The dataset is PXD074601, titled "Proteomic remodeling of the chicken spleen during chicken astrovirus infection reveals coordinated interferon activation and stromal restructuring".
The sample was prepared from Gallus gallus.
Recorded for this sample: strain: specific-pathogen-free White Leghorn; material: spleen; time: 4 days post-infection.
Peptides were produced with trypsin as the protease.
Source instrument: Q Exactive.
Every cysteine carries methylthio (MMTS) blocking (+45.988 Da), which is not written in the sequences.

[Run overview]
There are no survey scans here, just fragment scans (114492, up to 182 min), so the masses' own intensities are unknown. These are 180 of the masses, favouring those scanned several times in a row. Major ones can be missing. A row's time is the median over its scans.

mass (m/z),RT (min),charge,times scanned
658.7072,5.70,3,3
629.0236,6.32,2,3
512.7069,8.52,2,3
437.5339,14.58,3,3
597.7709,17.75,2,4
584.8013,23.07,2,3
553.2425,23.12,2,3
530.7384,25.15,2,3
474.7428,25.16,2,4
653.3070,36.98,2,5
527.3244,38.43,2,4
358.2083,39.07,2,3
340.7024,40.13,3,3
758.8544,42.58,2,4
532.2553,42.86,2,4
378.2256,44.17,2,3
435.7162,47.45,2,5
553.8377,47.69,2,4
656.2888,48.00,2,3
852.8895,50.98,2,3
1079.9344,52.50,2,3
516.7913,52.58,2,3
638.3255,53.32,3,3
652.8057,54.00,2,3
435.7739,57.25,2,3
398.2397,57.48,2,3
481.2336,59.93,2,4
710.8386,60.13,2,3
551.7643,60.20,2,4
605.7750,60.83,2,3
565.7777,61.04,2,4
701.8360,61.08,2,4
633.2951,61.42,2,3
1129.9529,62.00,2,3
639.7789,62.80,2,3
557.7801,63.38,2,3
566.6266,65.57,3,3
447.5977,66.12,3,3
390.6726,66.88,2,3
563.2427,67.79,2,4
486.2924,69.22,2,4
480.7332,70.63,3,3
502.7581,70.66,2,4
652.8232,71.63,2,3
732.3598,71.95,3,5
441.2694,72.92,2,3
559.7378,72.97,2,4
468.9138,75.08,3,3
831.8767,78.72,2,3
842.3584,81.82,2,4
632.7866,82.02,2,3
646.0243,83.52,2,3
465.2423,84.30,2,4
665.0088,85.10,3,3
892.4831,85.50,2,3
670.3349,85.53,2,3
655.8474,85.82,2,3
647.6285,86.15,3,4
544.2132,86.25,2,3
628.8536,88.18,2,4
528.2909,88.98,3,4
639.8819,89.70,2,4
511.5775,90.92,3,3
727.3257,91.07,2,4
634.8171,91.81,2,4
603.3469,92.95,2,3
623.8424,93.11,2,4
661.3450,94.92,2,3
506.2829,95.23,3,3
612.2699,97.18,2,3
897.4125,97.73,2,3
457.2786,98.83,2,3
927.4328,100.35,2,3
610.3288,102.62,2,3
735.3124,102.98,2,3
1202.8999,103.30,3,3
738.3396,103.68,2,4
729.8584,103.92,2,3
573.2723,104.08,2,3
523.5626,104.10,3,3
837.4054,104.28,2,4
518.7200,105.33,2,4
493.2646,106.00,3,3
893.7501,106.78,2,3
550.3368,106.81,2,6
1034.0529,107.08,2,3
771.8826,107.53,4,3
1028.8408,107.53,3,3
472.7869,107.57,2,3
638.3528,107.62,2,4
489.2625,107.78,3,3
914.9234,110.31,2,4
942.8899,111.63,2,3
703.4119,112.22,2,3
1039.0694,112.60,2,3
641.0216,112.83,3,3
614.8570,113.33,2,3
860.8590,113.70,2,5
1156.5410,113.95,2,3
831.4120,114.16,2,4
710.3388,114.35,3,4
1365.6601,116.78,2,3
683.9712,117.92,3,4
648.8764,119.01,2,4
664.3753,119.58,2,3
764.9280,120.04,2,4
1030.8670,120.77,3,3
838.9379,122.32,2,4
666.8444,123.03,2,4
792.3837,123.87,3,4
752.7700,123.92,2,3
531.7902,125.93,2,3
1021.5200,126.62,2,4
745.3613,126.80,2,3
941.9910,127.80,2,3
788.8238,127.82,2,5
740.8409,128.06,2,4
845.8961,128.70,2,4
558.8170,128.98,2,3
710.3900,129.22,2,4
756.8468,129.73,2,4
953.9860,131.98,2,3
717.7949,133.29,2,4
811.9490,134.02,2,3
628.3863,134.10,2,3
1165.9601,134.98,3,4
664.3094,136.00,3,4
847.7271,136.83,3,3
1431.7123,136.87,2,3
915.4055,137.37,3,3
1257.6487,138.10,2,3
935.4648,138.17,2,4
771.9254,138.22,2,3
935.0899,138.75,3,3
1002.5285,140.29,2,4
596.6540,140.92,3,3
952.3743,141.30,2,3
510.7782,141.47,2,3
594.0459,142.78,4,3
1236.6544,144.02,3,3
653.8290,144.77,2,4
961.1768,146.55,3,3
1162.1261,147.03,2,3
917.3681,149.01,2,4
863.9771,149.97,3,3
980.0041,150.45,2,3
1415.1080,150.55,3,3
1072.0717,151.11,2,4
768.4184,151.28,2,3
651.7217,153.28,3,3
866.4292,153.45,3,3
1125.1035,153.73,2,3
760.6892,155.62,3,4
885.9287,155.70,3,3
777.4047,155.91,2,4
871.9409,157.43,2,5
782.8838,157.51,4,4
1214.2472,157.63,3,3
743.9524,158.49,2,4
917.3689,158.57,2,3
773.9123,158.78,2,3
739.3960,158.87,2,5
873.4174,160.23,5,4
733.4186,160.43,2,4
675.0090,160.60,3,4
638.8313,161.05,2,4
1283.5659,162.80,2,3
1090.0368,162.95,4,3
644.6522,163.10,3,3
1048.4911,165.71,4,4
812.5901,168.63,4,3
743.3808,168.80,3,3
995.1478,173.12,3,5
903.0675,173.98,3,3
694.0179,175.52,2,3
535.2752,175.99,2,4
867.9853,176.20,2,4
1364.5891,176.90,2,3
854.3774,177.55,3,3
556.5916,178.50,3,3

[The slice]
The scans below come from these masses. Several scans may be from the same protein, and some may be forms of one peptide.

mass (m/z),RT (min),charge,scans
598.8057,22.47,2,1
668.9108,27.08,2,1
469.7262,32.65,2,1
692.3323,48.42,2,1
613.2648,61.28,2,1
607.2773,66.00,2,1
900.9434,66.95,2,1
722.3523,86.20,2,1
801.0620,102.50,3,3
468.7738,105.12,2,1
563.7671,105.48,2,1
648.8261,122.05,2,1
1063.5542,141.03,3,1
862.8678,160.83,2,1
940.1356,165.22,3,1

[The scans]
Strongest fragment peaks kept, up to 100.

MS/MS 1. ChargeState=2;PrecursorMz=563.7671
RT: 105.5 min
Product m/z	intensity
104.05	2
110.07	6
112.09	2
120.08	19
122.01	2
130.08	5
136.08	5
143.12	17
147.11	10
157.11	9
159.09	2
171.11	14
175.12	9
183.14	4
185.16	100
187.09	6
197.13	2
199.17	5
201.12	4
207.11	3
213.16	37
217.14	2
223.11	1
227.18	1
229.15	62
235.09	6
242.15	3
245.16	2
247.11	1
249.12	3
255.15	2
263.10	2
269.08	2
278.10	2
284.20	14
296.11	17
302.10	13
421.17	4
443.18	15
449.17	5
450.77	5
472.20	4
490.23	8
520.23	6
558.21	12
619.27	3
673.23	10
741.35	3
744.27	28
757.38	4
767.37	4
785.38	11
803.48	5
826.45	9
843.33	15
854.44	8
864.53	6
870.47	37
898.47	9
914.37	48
Fragment assignments:
147.11 → y1
296.11 → y2
443.18 → y3
558.21 → y4
673.23 → y5
744.27 → y6
843.33 → y7
914.37 → y8
213.16 → b2
284.20 → b3
278.10 → y2-H2O
185.16 → a2
143.12 → internal VA-CO
171.11 → internal VA
242.15 → internal AVA
263.10 → internal DF
302.10 → internal ADD
449.17 → internal ADDF
120.08 → immonium F
First choice: LVAVADDFCK
Match confidence: 0.65
Also possible: VIAVADDFCK 0.25
The evidence is split between these peptides.

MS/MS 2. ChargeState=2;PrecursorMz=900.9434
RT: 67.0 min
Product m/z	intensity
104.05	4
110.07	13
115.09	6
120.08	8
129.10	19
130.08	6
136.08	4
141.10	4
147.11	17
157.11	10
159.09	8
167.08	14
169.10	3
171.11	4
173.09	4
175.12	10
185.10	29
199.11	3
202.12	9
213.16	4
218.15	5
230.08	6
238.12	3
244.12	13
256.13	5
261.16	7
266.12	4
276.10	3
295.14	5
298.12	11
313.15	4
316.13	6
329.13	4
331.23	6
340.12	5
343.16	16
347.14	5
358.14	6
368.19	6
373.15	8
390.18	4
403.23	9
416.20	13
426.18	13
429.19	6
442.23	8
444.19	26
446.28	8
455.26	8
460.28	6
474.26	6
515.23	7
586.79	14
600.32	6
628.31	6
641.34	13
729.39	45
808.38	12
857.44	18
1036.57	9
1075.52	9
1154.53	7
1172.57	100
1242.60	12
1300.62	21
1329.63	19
Fragment assignments:
147.11 → y1
218.15 → y2
403.23 → y4
474.26 → y5
729.39 → y8
857.44 → y10
1075.52 → y12
1172.57 → y13
586.79 → y13++
1300.62 → y15
808.38 → y18++
628.31 → b7
129.10 → y1-H2O
600.32 → a7
238.12 → internal APS-H2O
256.13 → internal APS
276.10 → internal SMG
298.12 → internal PSM-H2O
313.15 → internal GAPS
316.13 → internal PSM
347.14 → internal SMGA
373.15 → internal PSMG
444.19 → internal PSMGA
104.05 → immonium M
First choice: LAPSMGAPSMGAPSAANAAK with an M+1 precursor
Match confidence: 0.99
Protein: RING-type E3 ubiquitin transferase (TRIM25, A0A8V1AMT6)

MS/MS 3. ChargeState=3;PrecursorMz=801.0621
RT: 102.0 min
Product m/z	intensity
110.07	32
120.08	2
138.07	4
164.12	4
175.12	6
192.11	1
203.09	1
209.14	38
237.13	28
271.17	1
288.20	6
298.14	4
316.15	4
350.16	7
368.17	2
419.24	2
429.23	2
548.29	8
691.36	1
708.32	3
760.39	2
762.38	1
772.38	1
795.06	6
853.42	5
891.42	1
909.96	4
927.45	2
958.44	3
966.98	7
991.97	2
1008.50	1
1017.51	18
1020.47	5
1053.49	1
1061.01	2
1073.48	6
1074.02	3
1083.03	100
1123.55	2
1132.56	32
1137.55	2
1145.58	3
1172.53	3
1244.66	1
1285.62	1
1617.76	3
Fragment assignments: nothing assigned
First choice: no confident match

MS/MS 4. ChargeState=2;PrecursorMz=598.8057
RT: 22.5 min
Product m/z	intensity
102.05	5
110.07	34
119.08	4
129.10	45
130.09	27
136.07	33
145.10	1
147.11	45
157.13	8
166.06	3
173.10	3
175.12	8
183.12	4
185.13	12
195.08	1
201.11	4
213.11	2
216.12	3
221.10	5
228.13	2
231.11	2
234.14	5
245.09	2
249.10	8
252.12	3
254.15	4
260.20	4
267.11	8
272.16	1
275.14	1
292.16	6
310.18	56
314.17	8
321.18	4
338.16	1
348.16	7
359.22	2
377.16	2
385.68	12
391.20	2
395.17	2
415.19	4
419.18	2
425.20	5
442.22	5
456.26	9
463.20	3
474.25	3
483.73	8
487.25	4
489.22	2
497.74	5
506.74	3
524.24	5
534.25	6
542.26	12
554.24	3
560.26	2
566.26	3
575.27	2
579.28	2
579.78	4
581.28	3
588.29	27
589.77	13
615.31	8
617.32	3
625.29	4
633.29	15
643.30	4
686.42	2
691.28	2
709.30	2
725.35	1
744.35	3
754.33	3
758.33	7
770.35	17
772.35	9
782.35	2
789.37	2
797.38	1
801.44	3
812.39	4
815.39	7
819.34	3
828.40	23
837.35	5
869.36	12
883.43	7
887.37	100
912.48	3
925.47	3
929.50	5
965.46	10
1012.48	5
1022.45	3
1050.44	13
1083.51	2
Fragment assignments:
175.12 → y1
391.20 → y3
633.29 → y5
770.35 → y6
385.68 → y6++
883.43 → y7
442.22 → y7++
1012.48 → y8
506.74 → y8++
1083.51 → y9
542.26 → y9++
185.13 → b2
314.17 → b3
377.16 → y6-NH3++
497.74 → y8-H2O++
102.05 → immonium E
110.07 → immonium H
First choice: LAELHNQSER
Match confidence: 0.99
Protein: RING-type E3 ubiquitin transferase (TRIM25, A0A8V1AMT6)
Probably co-isolated: EEREVEDYK (2+), giving y1 147.11, y2 310.18, b3 415.19, y3 425.20, b5 643.30, b6 772.35, b7 887.37, b8 1050.44

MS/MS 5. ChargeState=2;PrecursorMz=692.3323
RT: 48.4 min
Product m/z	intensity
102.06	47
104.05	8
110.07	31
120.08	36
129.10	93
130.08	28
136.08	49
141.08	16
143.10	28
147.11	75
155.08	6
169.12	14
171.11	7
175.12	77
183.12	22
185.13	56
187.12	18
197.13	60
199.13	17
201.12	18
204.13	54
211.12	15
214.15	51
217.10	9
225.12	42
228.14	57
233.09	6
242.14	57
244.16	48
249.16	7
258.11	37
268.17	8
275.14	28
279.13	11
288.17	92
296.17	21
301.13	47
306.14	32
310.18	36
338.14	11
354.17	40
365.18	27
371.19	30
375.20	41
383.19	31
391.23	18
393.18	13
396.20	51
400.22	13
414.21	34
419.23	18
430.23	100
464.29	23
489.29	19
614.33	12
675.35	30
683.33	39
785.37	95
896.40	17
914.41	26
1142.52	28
Fragment assignments:
204.13 → y2
430.23 → y4
785.37 → y7
393.18 → y7++
914.41 → y8
1142.52 → y10
371.19 → b3
896.40 → y8-H2O
354.17 → b3-NH3
214.15 → a2
683.33 → parent-H2O++
102.06 → immonium E
First choice: QLEVEPEEPEGK
Match confidence: 0.98
Protein: Lon protease homolog, mitochondrial (LONP1, A0A1D5NYJ2)

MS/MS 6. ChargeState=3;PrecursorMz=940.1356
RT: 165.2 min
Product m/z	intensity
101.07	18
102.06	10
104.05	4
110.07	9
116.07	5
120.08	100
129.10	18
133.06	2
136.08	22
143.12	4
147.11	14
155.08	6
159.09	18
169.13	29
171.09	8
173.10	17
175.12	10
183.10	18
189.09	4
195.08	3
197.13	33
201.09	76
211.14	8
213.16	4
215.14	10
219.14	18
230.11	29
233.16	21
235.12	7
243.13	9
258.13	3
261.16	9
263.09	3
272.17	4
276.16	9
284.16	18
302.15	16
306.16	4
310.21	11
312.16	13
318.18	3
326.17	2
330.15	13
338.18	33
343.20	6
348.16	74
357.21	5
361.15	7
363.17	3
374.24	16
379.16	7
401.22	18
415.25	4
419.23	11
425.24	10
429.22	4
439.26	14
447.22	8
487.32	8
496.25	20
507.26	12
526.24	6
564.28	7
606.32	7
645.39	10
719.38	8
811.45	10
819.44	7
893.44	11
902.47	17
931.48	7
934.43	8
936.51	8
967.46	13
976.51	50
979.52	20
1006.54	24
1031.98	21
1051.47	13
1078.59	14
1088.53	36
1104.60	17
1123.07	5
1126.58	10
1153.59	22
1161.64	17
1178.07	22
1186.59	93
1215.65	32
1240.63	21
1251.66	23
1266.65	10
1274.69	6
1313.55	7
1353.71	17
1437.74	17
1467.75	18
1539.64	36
Fragment assignments:
147.11 → y1
374.24 → y3
487.32 → y4
645.39 → y6
936.51 → y8
1078.59 → y10
1215.65 → y11
967.46 → y17++
1031.98 → y18++
1088.53 → y19++
1186.59 → y21++
201.09 → b2
348.16 → b3
447.22 → b4
357.21 → y3-NH3
893.44 → y16-NH3++
1178.07 → y21-NH3++
330.15 → b3-H2O
429.22 → b4-H2O
102.06 → a1
419.23 → a4
310.21 → internal PVI
318.18 → internal AFV
363.17 → internal AYQ
439.26 → internal PVIE
101.07 → immonium Q
104.05 → immonium M
110.07 → immonium H
120.08 → immonium F
136.08 → immonium Y
First choice: EAFVPVIEMDNNMIHAAYQSAINLK
Match confidence: 0.99
Protein: RING-type E3 ubiquitin transferase (TRIM25, A0A8V1AMT6)
Probably co-isolated: YSQFINFPIYVWSSK (2+), giving b3 379.16, y4 507.26, y5 606.32, y8 979.52, y10 1240.63

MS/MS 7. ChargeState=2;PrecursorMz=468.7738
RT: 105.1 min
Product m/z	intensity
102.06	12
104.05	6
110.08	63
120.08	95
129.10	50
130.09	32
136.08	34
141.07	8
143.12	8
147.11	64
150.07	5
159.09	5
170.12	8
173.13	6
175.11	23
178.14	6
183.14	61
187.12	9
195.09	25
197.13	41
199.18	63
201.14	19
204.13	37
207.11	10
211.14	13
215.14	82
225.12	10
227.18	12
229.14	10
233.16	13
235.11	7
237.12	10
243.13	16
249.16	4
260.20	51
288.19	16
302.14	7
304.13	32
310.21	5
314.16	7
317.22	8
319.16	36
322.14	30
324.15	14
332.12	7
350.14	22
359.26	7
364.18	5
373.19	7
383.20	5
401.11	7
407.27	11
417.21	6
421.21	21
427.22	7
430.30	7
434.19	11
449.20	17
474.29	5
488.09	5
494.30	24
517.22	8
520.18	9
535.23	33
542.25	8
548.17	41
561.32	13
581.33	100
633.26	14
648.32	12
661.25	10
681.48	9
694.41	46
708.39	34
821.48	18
Fragment assignments:
147.11 → y1
260.20 → y2
407.27 → y3
494.30 → y4
581.33 → y5
694.41 → y6
243.13 → b2
130.09 → y1-NH3
225.12 → b2-H2O
102.06 → a1
215.14 → a2
304.13 → internal SSF-H2O
322.14 → internal SSF
120.08 → immonium F
First choice: ELISSFLK
Match confidence: 0.99
Protein: RING-type E3 ubiquitin transferase (TRIM25, A0A8V1AMT6)
Probably co-isolated: ILFSDVIK (2+), giving b2 227.18, y3 359.26, y5 561.32, y6 708.39, y7 821.48

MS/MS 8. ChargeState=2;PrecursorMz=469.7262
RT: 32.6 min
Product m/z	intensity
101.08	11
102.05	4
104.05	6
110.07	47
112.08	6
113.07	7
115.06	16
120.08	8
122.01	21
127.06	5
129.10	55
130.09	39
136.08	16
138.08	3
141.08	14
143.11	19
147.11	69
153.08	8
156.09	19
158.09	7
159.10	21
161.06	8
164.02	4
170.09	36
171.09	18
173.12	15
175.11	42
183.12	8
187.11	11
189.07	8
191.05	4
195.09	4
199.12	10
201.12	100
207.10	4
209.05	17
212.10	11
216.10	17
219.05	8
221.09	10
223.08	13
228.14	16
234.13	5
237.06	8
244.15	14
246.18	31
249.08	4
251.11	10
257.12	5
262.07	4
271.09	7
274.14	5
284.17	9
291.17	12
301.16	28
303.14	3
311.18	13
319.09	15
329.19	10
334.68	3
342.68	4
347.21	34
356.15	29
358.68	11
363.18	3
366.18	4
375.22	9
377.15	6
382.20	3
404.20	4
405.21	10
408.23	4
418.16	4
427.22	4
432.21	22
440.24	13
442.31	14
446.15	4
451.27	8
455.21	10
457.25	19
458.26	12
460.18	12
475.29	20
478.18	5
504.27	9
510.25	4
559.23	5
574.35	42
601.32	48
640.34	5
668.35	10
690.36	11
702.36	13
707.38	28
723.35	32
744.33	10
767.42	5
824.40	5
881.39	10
Fragment assignments:
147.11 → y1
246.18 → y2
475.29 → y4
574.35 → y5
723.35 → y6
824.40 → y7
216.10 → b3
130.09 → y1-NH3
458.26 → y4-NH3
432.21 → y8-H2O++
446.15 → b5-H2O
478.18 → internal TCVQ
First choice: GGTCVQTVK
Match confidence: 0.99
Protein: Cysteine rich with EGF like domains 2 (CRELD2, A0A8V0Y1R9)

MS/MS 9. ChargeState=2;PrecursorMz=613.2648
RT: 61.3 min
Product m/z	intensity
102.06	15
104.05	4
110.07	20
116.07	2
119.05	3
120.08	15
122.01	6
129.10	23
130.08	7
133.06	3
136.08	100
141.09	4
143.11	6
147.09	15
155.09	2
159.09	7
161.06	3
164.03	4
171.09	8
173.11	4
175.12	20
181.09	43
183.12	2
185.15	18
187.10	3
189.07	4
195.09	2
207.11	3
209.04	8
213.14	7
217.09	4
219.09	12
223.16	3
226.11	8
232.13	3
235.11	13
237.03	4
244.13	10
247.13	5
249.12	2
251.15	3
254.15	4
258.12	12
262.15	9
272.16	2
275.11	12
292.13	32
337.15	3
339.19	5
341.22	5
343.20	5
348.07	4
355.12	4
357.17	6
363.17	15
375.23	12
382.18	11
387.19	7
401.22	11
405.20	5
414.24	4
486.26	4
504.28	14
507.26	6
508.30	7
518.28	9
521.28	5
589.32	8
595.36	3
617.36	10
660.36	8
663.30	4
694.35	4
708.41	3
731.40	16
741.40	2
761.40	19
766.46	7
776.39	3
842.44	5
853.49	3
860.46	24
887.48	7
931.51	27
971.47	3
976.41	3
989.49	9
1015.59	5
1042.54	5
Fragment assignments:
175.12 → y1
262.15 → y2
375.23 → y3
504.28 → y4
617.36 → y5
731.40 → y6
860.46 → y7
989.49 → y8
237.03 → b2
486.26 → y4-H2O
842.44 → y7-H2O
971.47 → y8-H2O
348.07 → b3-H2O
122.01 → a1
209.04 → a2
102.06 → immonium E
First choice: CSEENLELSR
Match confidence: 0.99
Protein: Lon protease homolog, mitochondrial (LONP1, A0A1D5NYJ2)

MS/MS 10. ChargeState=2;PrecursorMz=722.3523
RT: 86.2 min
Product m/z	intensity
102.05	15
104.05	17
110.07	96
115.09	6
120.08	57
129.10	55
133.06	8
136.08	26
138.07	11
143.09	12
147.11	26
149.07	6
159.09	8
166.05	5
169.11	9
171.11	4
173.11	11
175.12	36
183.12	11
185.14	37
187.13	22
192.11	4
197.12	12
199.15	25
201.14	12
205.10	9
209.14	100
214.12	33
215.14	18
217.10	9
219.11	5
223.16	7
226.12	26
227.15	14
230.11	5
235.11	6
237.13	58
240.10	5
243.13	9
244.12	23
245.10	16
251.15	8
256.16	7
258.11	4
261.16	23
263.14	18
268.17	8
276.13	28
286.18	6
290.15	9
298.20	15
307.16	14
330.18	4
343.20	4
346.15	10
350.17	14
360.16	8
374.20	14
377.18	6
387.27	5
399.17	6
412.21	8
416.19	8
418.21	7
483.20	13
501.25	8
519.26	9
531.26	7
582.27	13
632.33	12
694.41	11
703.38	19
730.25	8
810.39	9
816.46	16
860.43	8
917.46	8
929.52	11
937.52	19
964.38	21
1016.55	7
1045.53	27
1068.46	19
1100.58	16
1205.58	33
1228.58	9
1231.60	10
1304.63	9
Fragment assignments:
147.11 → y1
261.16 → y2
632.33 → y5
860.43 → y7
1205.58 → y10
1304.63 → y11
237.13 → b2
483.20 → b4
582.27 → b5
810.39 → b7
1068.46 → b9
350.17 → b3-H2O
209.14 → a2
346.15 → internal VMD
102.05 → immonium E
104.05 → immonium M
110.07 → immonium H
First choice: HVMDVIDEELNK with an M+2 precursor
Match confidence: 0.99
Protein: Lon protease homolog, mitochondrial (LONP1, A0A1D5NYJ2)

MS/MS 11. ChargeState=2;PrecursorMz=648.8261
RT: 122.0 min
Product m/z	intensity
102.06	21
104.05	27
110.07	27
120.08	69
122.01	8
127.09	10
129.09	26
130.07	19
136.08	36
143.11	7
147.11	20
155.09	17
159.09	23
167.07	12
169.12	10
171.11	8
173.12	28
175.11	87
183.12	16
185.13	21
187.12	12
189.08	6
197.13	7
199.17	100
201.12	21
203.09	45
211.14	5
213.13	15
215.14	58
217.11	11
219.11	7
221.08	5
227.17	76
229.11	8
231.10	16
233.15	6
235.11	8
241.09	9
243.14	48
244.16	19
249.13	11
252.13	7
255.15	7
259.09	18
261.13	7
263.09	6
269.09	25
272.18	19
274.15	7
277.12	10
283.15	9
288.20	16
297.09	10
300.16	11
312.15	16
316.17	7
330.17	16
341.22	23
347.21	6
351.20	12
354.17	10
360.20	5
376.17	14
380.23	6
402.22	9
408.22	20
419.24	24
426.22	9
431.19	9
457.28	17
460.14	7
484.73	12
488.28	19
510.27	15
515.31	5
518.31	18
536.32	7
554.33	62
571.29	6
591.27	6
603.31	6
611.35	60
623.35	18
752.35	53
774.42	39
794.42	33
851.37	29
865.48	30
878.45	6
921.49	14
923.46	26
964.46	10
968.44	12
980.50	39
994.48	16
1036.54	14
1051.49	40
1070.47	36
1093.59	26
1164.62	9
Fragment assignments:
147.11 → y1
457.28 → y5
554.33 → y6
611.35 → y7
774.42 → y8
921.49 → y9
1070.47 → y10
376.17 → b3
120.08 → immonium F
136.08 → immonium Y
First choice: ILCFYGPPGVGK
Match confidence: 0.99
Protein: Lon protease homolog, mitochondrial (LONP1, A0A1D5NYJ2)
Probably co-isolated: MALDIEIATYR (2+), giving b3 316.17, b4 431.19, y4 510.27, y5 623.35, y7 865.48, y8 980.50, y9 1093.59

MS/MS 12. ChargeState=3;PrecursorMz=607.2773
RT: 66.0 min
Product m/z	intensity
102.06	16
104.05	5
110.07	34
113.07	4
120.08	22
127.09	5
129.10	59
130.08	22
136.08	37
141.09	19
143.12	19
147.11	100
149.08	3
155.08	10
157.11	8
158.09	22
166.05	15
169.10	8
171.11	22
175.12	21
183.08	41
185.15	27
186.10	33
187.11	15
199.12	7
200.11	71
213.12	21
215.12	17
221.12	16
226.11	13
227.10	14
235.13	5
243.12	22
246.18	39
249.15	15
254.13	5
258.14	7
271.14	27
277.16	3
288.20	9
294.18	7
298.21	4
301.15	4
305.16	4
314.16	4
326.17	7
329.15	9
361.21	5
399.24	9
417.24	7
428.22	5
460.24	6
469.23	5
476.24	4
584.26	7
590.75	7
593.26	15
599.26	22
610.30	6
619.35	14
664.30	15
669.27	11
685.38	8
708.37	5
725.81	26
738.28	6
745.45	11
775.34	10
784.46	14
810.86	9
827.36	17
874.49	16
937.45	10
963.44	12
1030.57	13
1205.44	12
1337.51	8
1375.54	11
Fragment assignments:
246.18 → y2
361.21 → y3
476.24 → y4
664.30 → y6
827.36 → y7
1337.51 → y11
669.27 → y11++
725.81 → y12++
775.34 → y13++
810.86 → y14++
271.14 → b3
129.10 → y1-H2O
130.08 → y1-NH3
183.08 → b2-NH3
102.06 → immonium E
104.05 → immonium M
110.07 → immonium H
136.08 → immonium Y
First choice: AQAVLEEDHYGMDDVK
Match confidence: 0.99
Protein: Lon protease homolog, mitochondrial (LONP1, A0A1D5NYJ2)

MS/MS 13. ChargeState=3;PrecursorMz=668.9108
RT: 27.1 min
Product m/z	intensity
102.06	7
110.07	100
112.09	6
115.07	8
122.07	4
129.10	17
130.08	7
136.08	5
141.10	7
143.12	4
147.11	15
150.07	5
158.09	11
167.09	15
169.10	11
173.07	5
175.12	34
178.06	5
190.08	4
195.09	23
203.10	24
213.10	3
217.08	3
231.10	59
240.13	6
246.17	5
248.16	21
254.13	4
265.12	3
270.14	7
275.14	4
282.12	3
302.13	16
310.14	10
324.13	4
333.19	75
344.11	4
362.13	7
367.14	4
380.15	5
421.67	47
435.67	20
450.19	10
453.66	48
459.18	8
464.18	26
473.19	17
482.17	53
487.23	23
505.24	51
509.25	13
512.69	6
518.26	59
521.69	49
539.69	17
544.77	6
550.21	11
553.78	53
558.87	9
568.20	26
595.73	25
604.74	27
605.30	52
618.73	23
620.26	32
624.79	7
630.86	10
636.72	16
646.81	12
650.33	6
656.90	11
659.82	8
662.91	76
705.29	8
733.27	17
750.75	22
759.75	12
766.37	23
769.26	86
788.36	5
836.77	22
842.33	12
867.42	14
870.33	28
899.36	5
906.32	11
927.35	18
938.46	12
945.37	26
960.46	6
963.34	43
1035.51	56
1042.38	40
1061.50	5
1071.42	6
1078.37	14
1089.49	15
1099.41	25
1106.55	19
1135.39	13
Fragment assignments:
175.12 → y1
333.19 → y3
505.24 → y5
620.26 → y6
769.26 → y7
906.32 → y8
453.66 → y8++
963.34 → y9
482.17 → y9++
1078.37 → y10
539.69 → y10++
1135.39 → y11
568.20 → y11++
759.75 → y14++
487.23 → b5
733.27 → b7
367.14 → b7++
870.33 → b8
435.67 → b8++
927.35 → b9
464.18 → b9++
1042.38 → b10
521.69 → b10++
1099.41 → b11
550.21 → b11++
618.73 → b12++
750.75 → b14++
836.77 → b16++
158.09 → y1-NH3
512.69 → b10-H2O++
842.33 → a8
899.36 → a9
662.91 → parent-H2O+++
167.09 → internal HG-CO
195.09 → internal HG
217.08 → internal SE
102.06 → immonium E
110.07 → immonium H
112.09 → immonium R-NH3
First choice: GGSERPCHGN[Deamidated]GHCDGDGTR
Match confidence: 0.99
Protein: Cysteine rich with EGF like domains 2 (CRELD2, A0A8V0Y1R9)

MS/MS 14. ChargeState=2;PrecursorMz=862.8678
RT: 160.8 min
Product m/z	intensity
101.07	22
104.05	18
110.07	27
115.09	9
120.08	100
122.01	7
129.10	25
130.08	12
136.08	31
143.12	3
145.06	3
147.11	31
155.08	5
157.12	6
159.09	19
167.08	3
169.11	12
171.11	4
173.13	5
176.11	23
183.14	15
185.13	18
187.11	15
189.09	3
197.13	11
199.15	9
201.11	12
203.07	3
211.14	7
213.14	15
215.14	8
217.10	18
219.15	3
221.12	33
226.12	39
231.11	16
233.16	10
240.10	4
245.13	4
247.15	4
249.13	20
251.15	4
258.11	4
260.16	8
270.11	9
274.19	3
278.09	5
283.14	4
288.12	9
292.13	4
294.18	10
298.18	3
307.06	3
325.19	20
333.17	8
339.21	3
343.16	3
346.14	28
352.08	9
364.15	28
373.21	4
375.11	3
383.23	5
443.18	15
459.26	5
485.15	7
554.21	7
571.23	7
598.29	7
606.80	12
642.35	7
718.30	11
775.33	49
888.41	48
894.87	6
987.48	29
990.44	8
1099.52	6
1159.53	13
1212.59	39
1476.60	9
Fragment assignments:
294.18 → y2
443.18 → y3
571.23 → y4
718.30 → y5
775.33 → y6
888.41 → y7
987.48 → y8
1212.59 → y10
606.80 → y10++
1476.60 → y12
364.15 → b3
554.21 → y4-NH3
598.29 → y10-NH3++
231.11 → b2-H2O
346.14 → b3-H2O
325.19 → internal PQV
375.11 → internal CPQ
101.07 → immonium Q
120.08 → immonium F
First choice: FTDCPQVLGFQCFK
Match confidence: 0.99
Protein: RING-type E3 ubiquitin transferase (TRIM25, A0A8V1AMT6)

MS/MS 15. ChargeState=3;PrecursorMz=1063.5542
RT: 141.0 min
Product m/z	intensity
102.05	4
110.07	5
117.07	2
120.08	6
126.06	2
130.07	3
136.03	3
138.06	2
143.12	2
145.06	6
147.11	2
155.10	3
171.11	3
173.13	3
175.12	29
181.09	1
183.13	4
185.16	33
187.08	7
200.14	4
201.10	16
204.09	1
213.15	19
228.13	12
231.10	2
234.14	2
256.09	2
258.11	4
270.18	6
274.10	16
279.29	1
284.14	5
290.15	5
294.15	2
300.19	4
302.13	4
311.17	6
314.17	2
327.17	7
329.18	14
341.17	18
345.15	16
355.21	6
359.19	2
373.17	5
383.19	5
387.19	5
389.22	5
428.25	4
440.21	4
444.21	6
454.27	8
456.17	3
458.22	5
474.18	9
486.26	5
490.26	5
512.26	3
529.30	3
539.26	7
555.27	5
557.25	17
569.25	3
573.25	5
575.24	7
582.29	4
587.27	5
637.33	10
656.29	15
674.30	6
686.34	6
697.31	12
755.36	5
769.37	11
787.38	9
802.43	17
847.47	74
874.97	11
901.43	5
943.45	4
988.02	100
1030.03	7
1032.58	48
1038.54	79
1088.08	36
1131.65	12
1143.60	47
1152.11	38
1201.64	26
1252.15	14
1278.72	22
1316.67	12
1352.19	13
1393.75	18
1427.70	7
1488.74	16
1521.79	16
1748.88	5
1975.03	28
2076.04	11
Fragment assignments:
175.12 → y1
290.15 → y2
389.22 → y3
490.26 → y4
637.33 → y5
847.47 → y7
1032.58 → y9
1131.65 → y10
1278.72 → y11
1393.75 → y12
1521.79 → y13
874.97 → y15++
1975.03 → y17
988.02 → y17++
1038.54 → y18++
1088.08 → y19++
1152.11 → y20++
1201.64 → y21++
1252.15 → y22++
1316.67 → y23++
1352.19 → y24++
1488.74 → y27++
300.19 → b3
486.26 → b5
686.34 → b7
787.38 → b8
1030.03 → y18-NH3++
1143.60 → y20-NH3++
769.37 → b8-H2O
185.16 → a2
117.07 → internal SG-CO
145.06 → internal SG
228.13 → internal VQ
231.10 → internal ET
256.09 → internal SGE-H2O
258.11 → internal GEA
274.10 → internal SGE
302.13 → internal AET
311.17 → internal TVQ-H2O
329.18 → internal TVQ
373.17 → internal VSGE
428.25 → internal TVQV
458.22 → internal ETVQ
582.29 → internal PENLQ
697.31 → internal PENLQD
102.05 → immonium E
120.08 → immonium F
First choice: IVSGEAETVQVTPENLQDFVGKPIFTVDR
Match confidence: 0.99
Protein: Lon protease homolog, mitochondrial (LONP1, A0A1D5NYJ2)

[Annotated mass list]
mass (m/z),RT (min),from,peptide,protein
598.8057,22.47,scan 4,LAELHNQSER,TRIM25
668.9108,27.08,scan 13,GGSERPCHGN[Deamidated]GHCDGDGTR,CRELD2
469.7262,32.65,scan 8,GGTCVQTVK,CRELD2
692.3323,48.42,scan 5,QLEVEPEEPEGK,LONP1
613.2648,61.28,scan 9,CSEENLELSR,LONP1
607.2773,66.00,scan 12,AQAVLEEDHYGMDDVK,LONP1
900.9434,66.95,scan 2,LAPSMGAPSMGAPSAANAAK with an M+1 precursor,TRIM25
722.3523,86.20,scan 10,HVMDVIDEELNK with an M+2 precursor,LONP1
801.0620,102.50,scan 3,unknown,-
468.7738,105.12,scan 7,ELISSFLK,TRIM25
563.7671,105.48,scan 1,LVAVADDFCK (uncertain),-
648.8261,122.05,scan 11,ILCFYGPPGVGK,LONP1
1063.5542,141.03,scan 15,IVSGEAETVQVTPENLQDFVGKPIFTVDR,LONP1
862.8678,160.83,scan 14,FTDCPQVLGFQCFK,TRIM25
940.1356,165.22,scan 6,EAFVPVIEMDNNMIHAAYQSAINLK,TRIM25

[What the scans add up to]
- Scans 2, 4, 6, 7 and 14: 5 peptides of RING-type E3 ubiquitin transferase (TRIM25, A0A8V1AMT6). These scans cover residues 248-257, 363-387, 462-481, 484-491 and 540-553 of its 672 residues.
- Scans 5, 9, 10, 11, 12 and 15: 6 peptides of Lon protease homolog, mitochondrial (LONP1, A0A1D5NYJ2). These scans cover residues 200-211, 413-424, 453-478, 498-509 and 707-735 of its 932 residues.
- Scans 8 and 13: 2 peptides of Cysteine rich with EGF like domains 2 (CRELD2, A0A8V0Y1R9). These scans cover residues 197-215 and 381-389 of its 409 residues.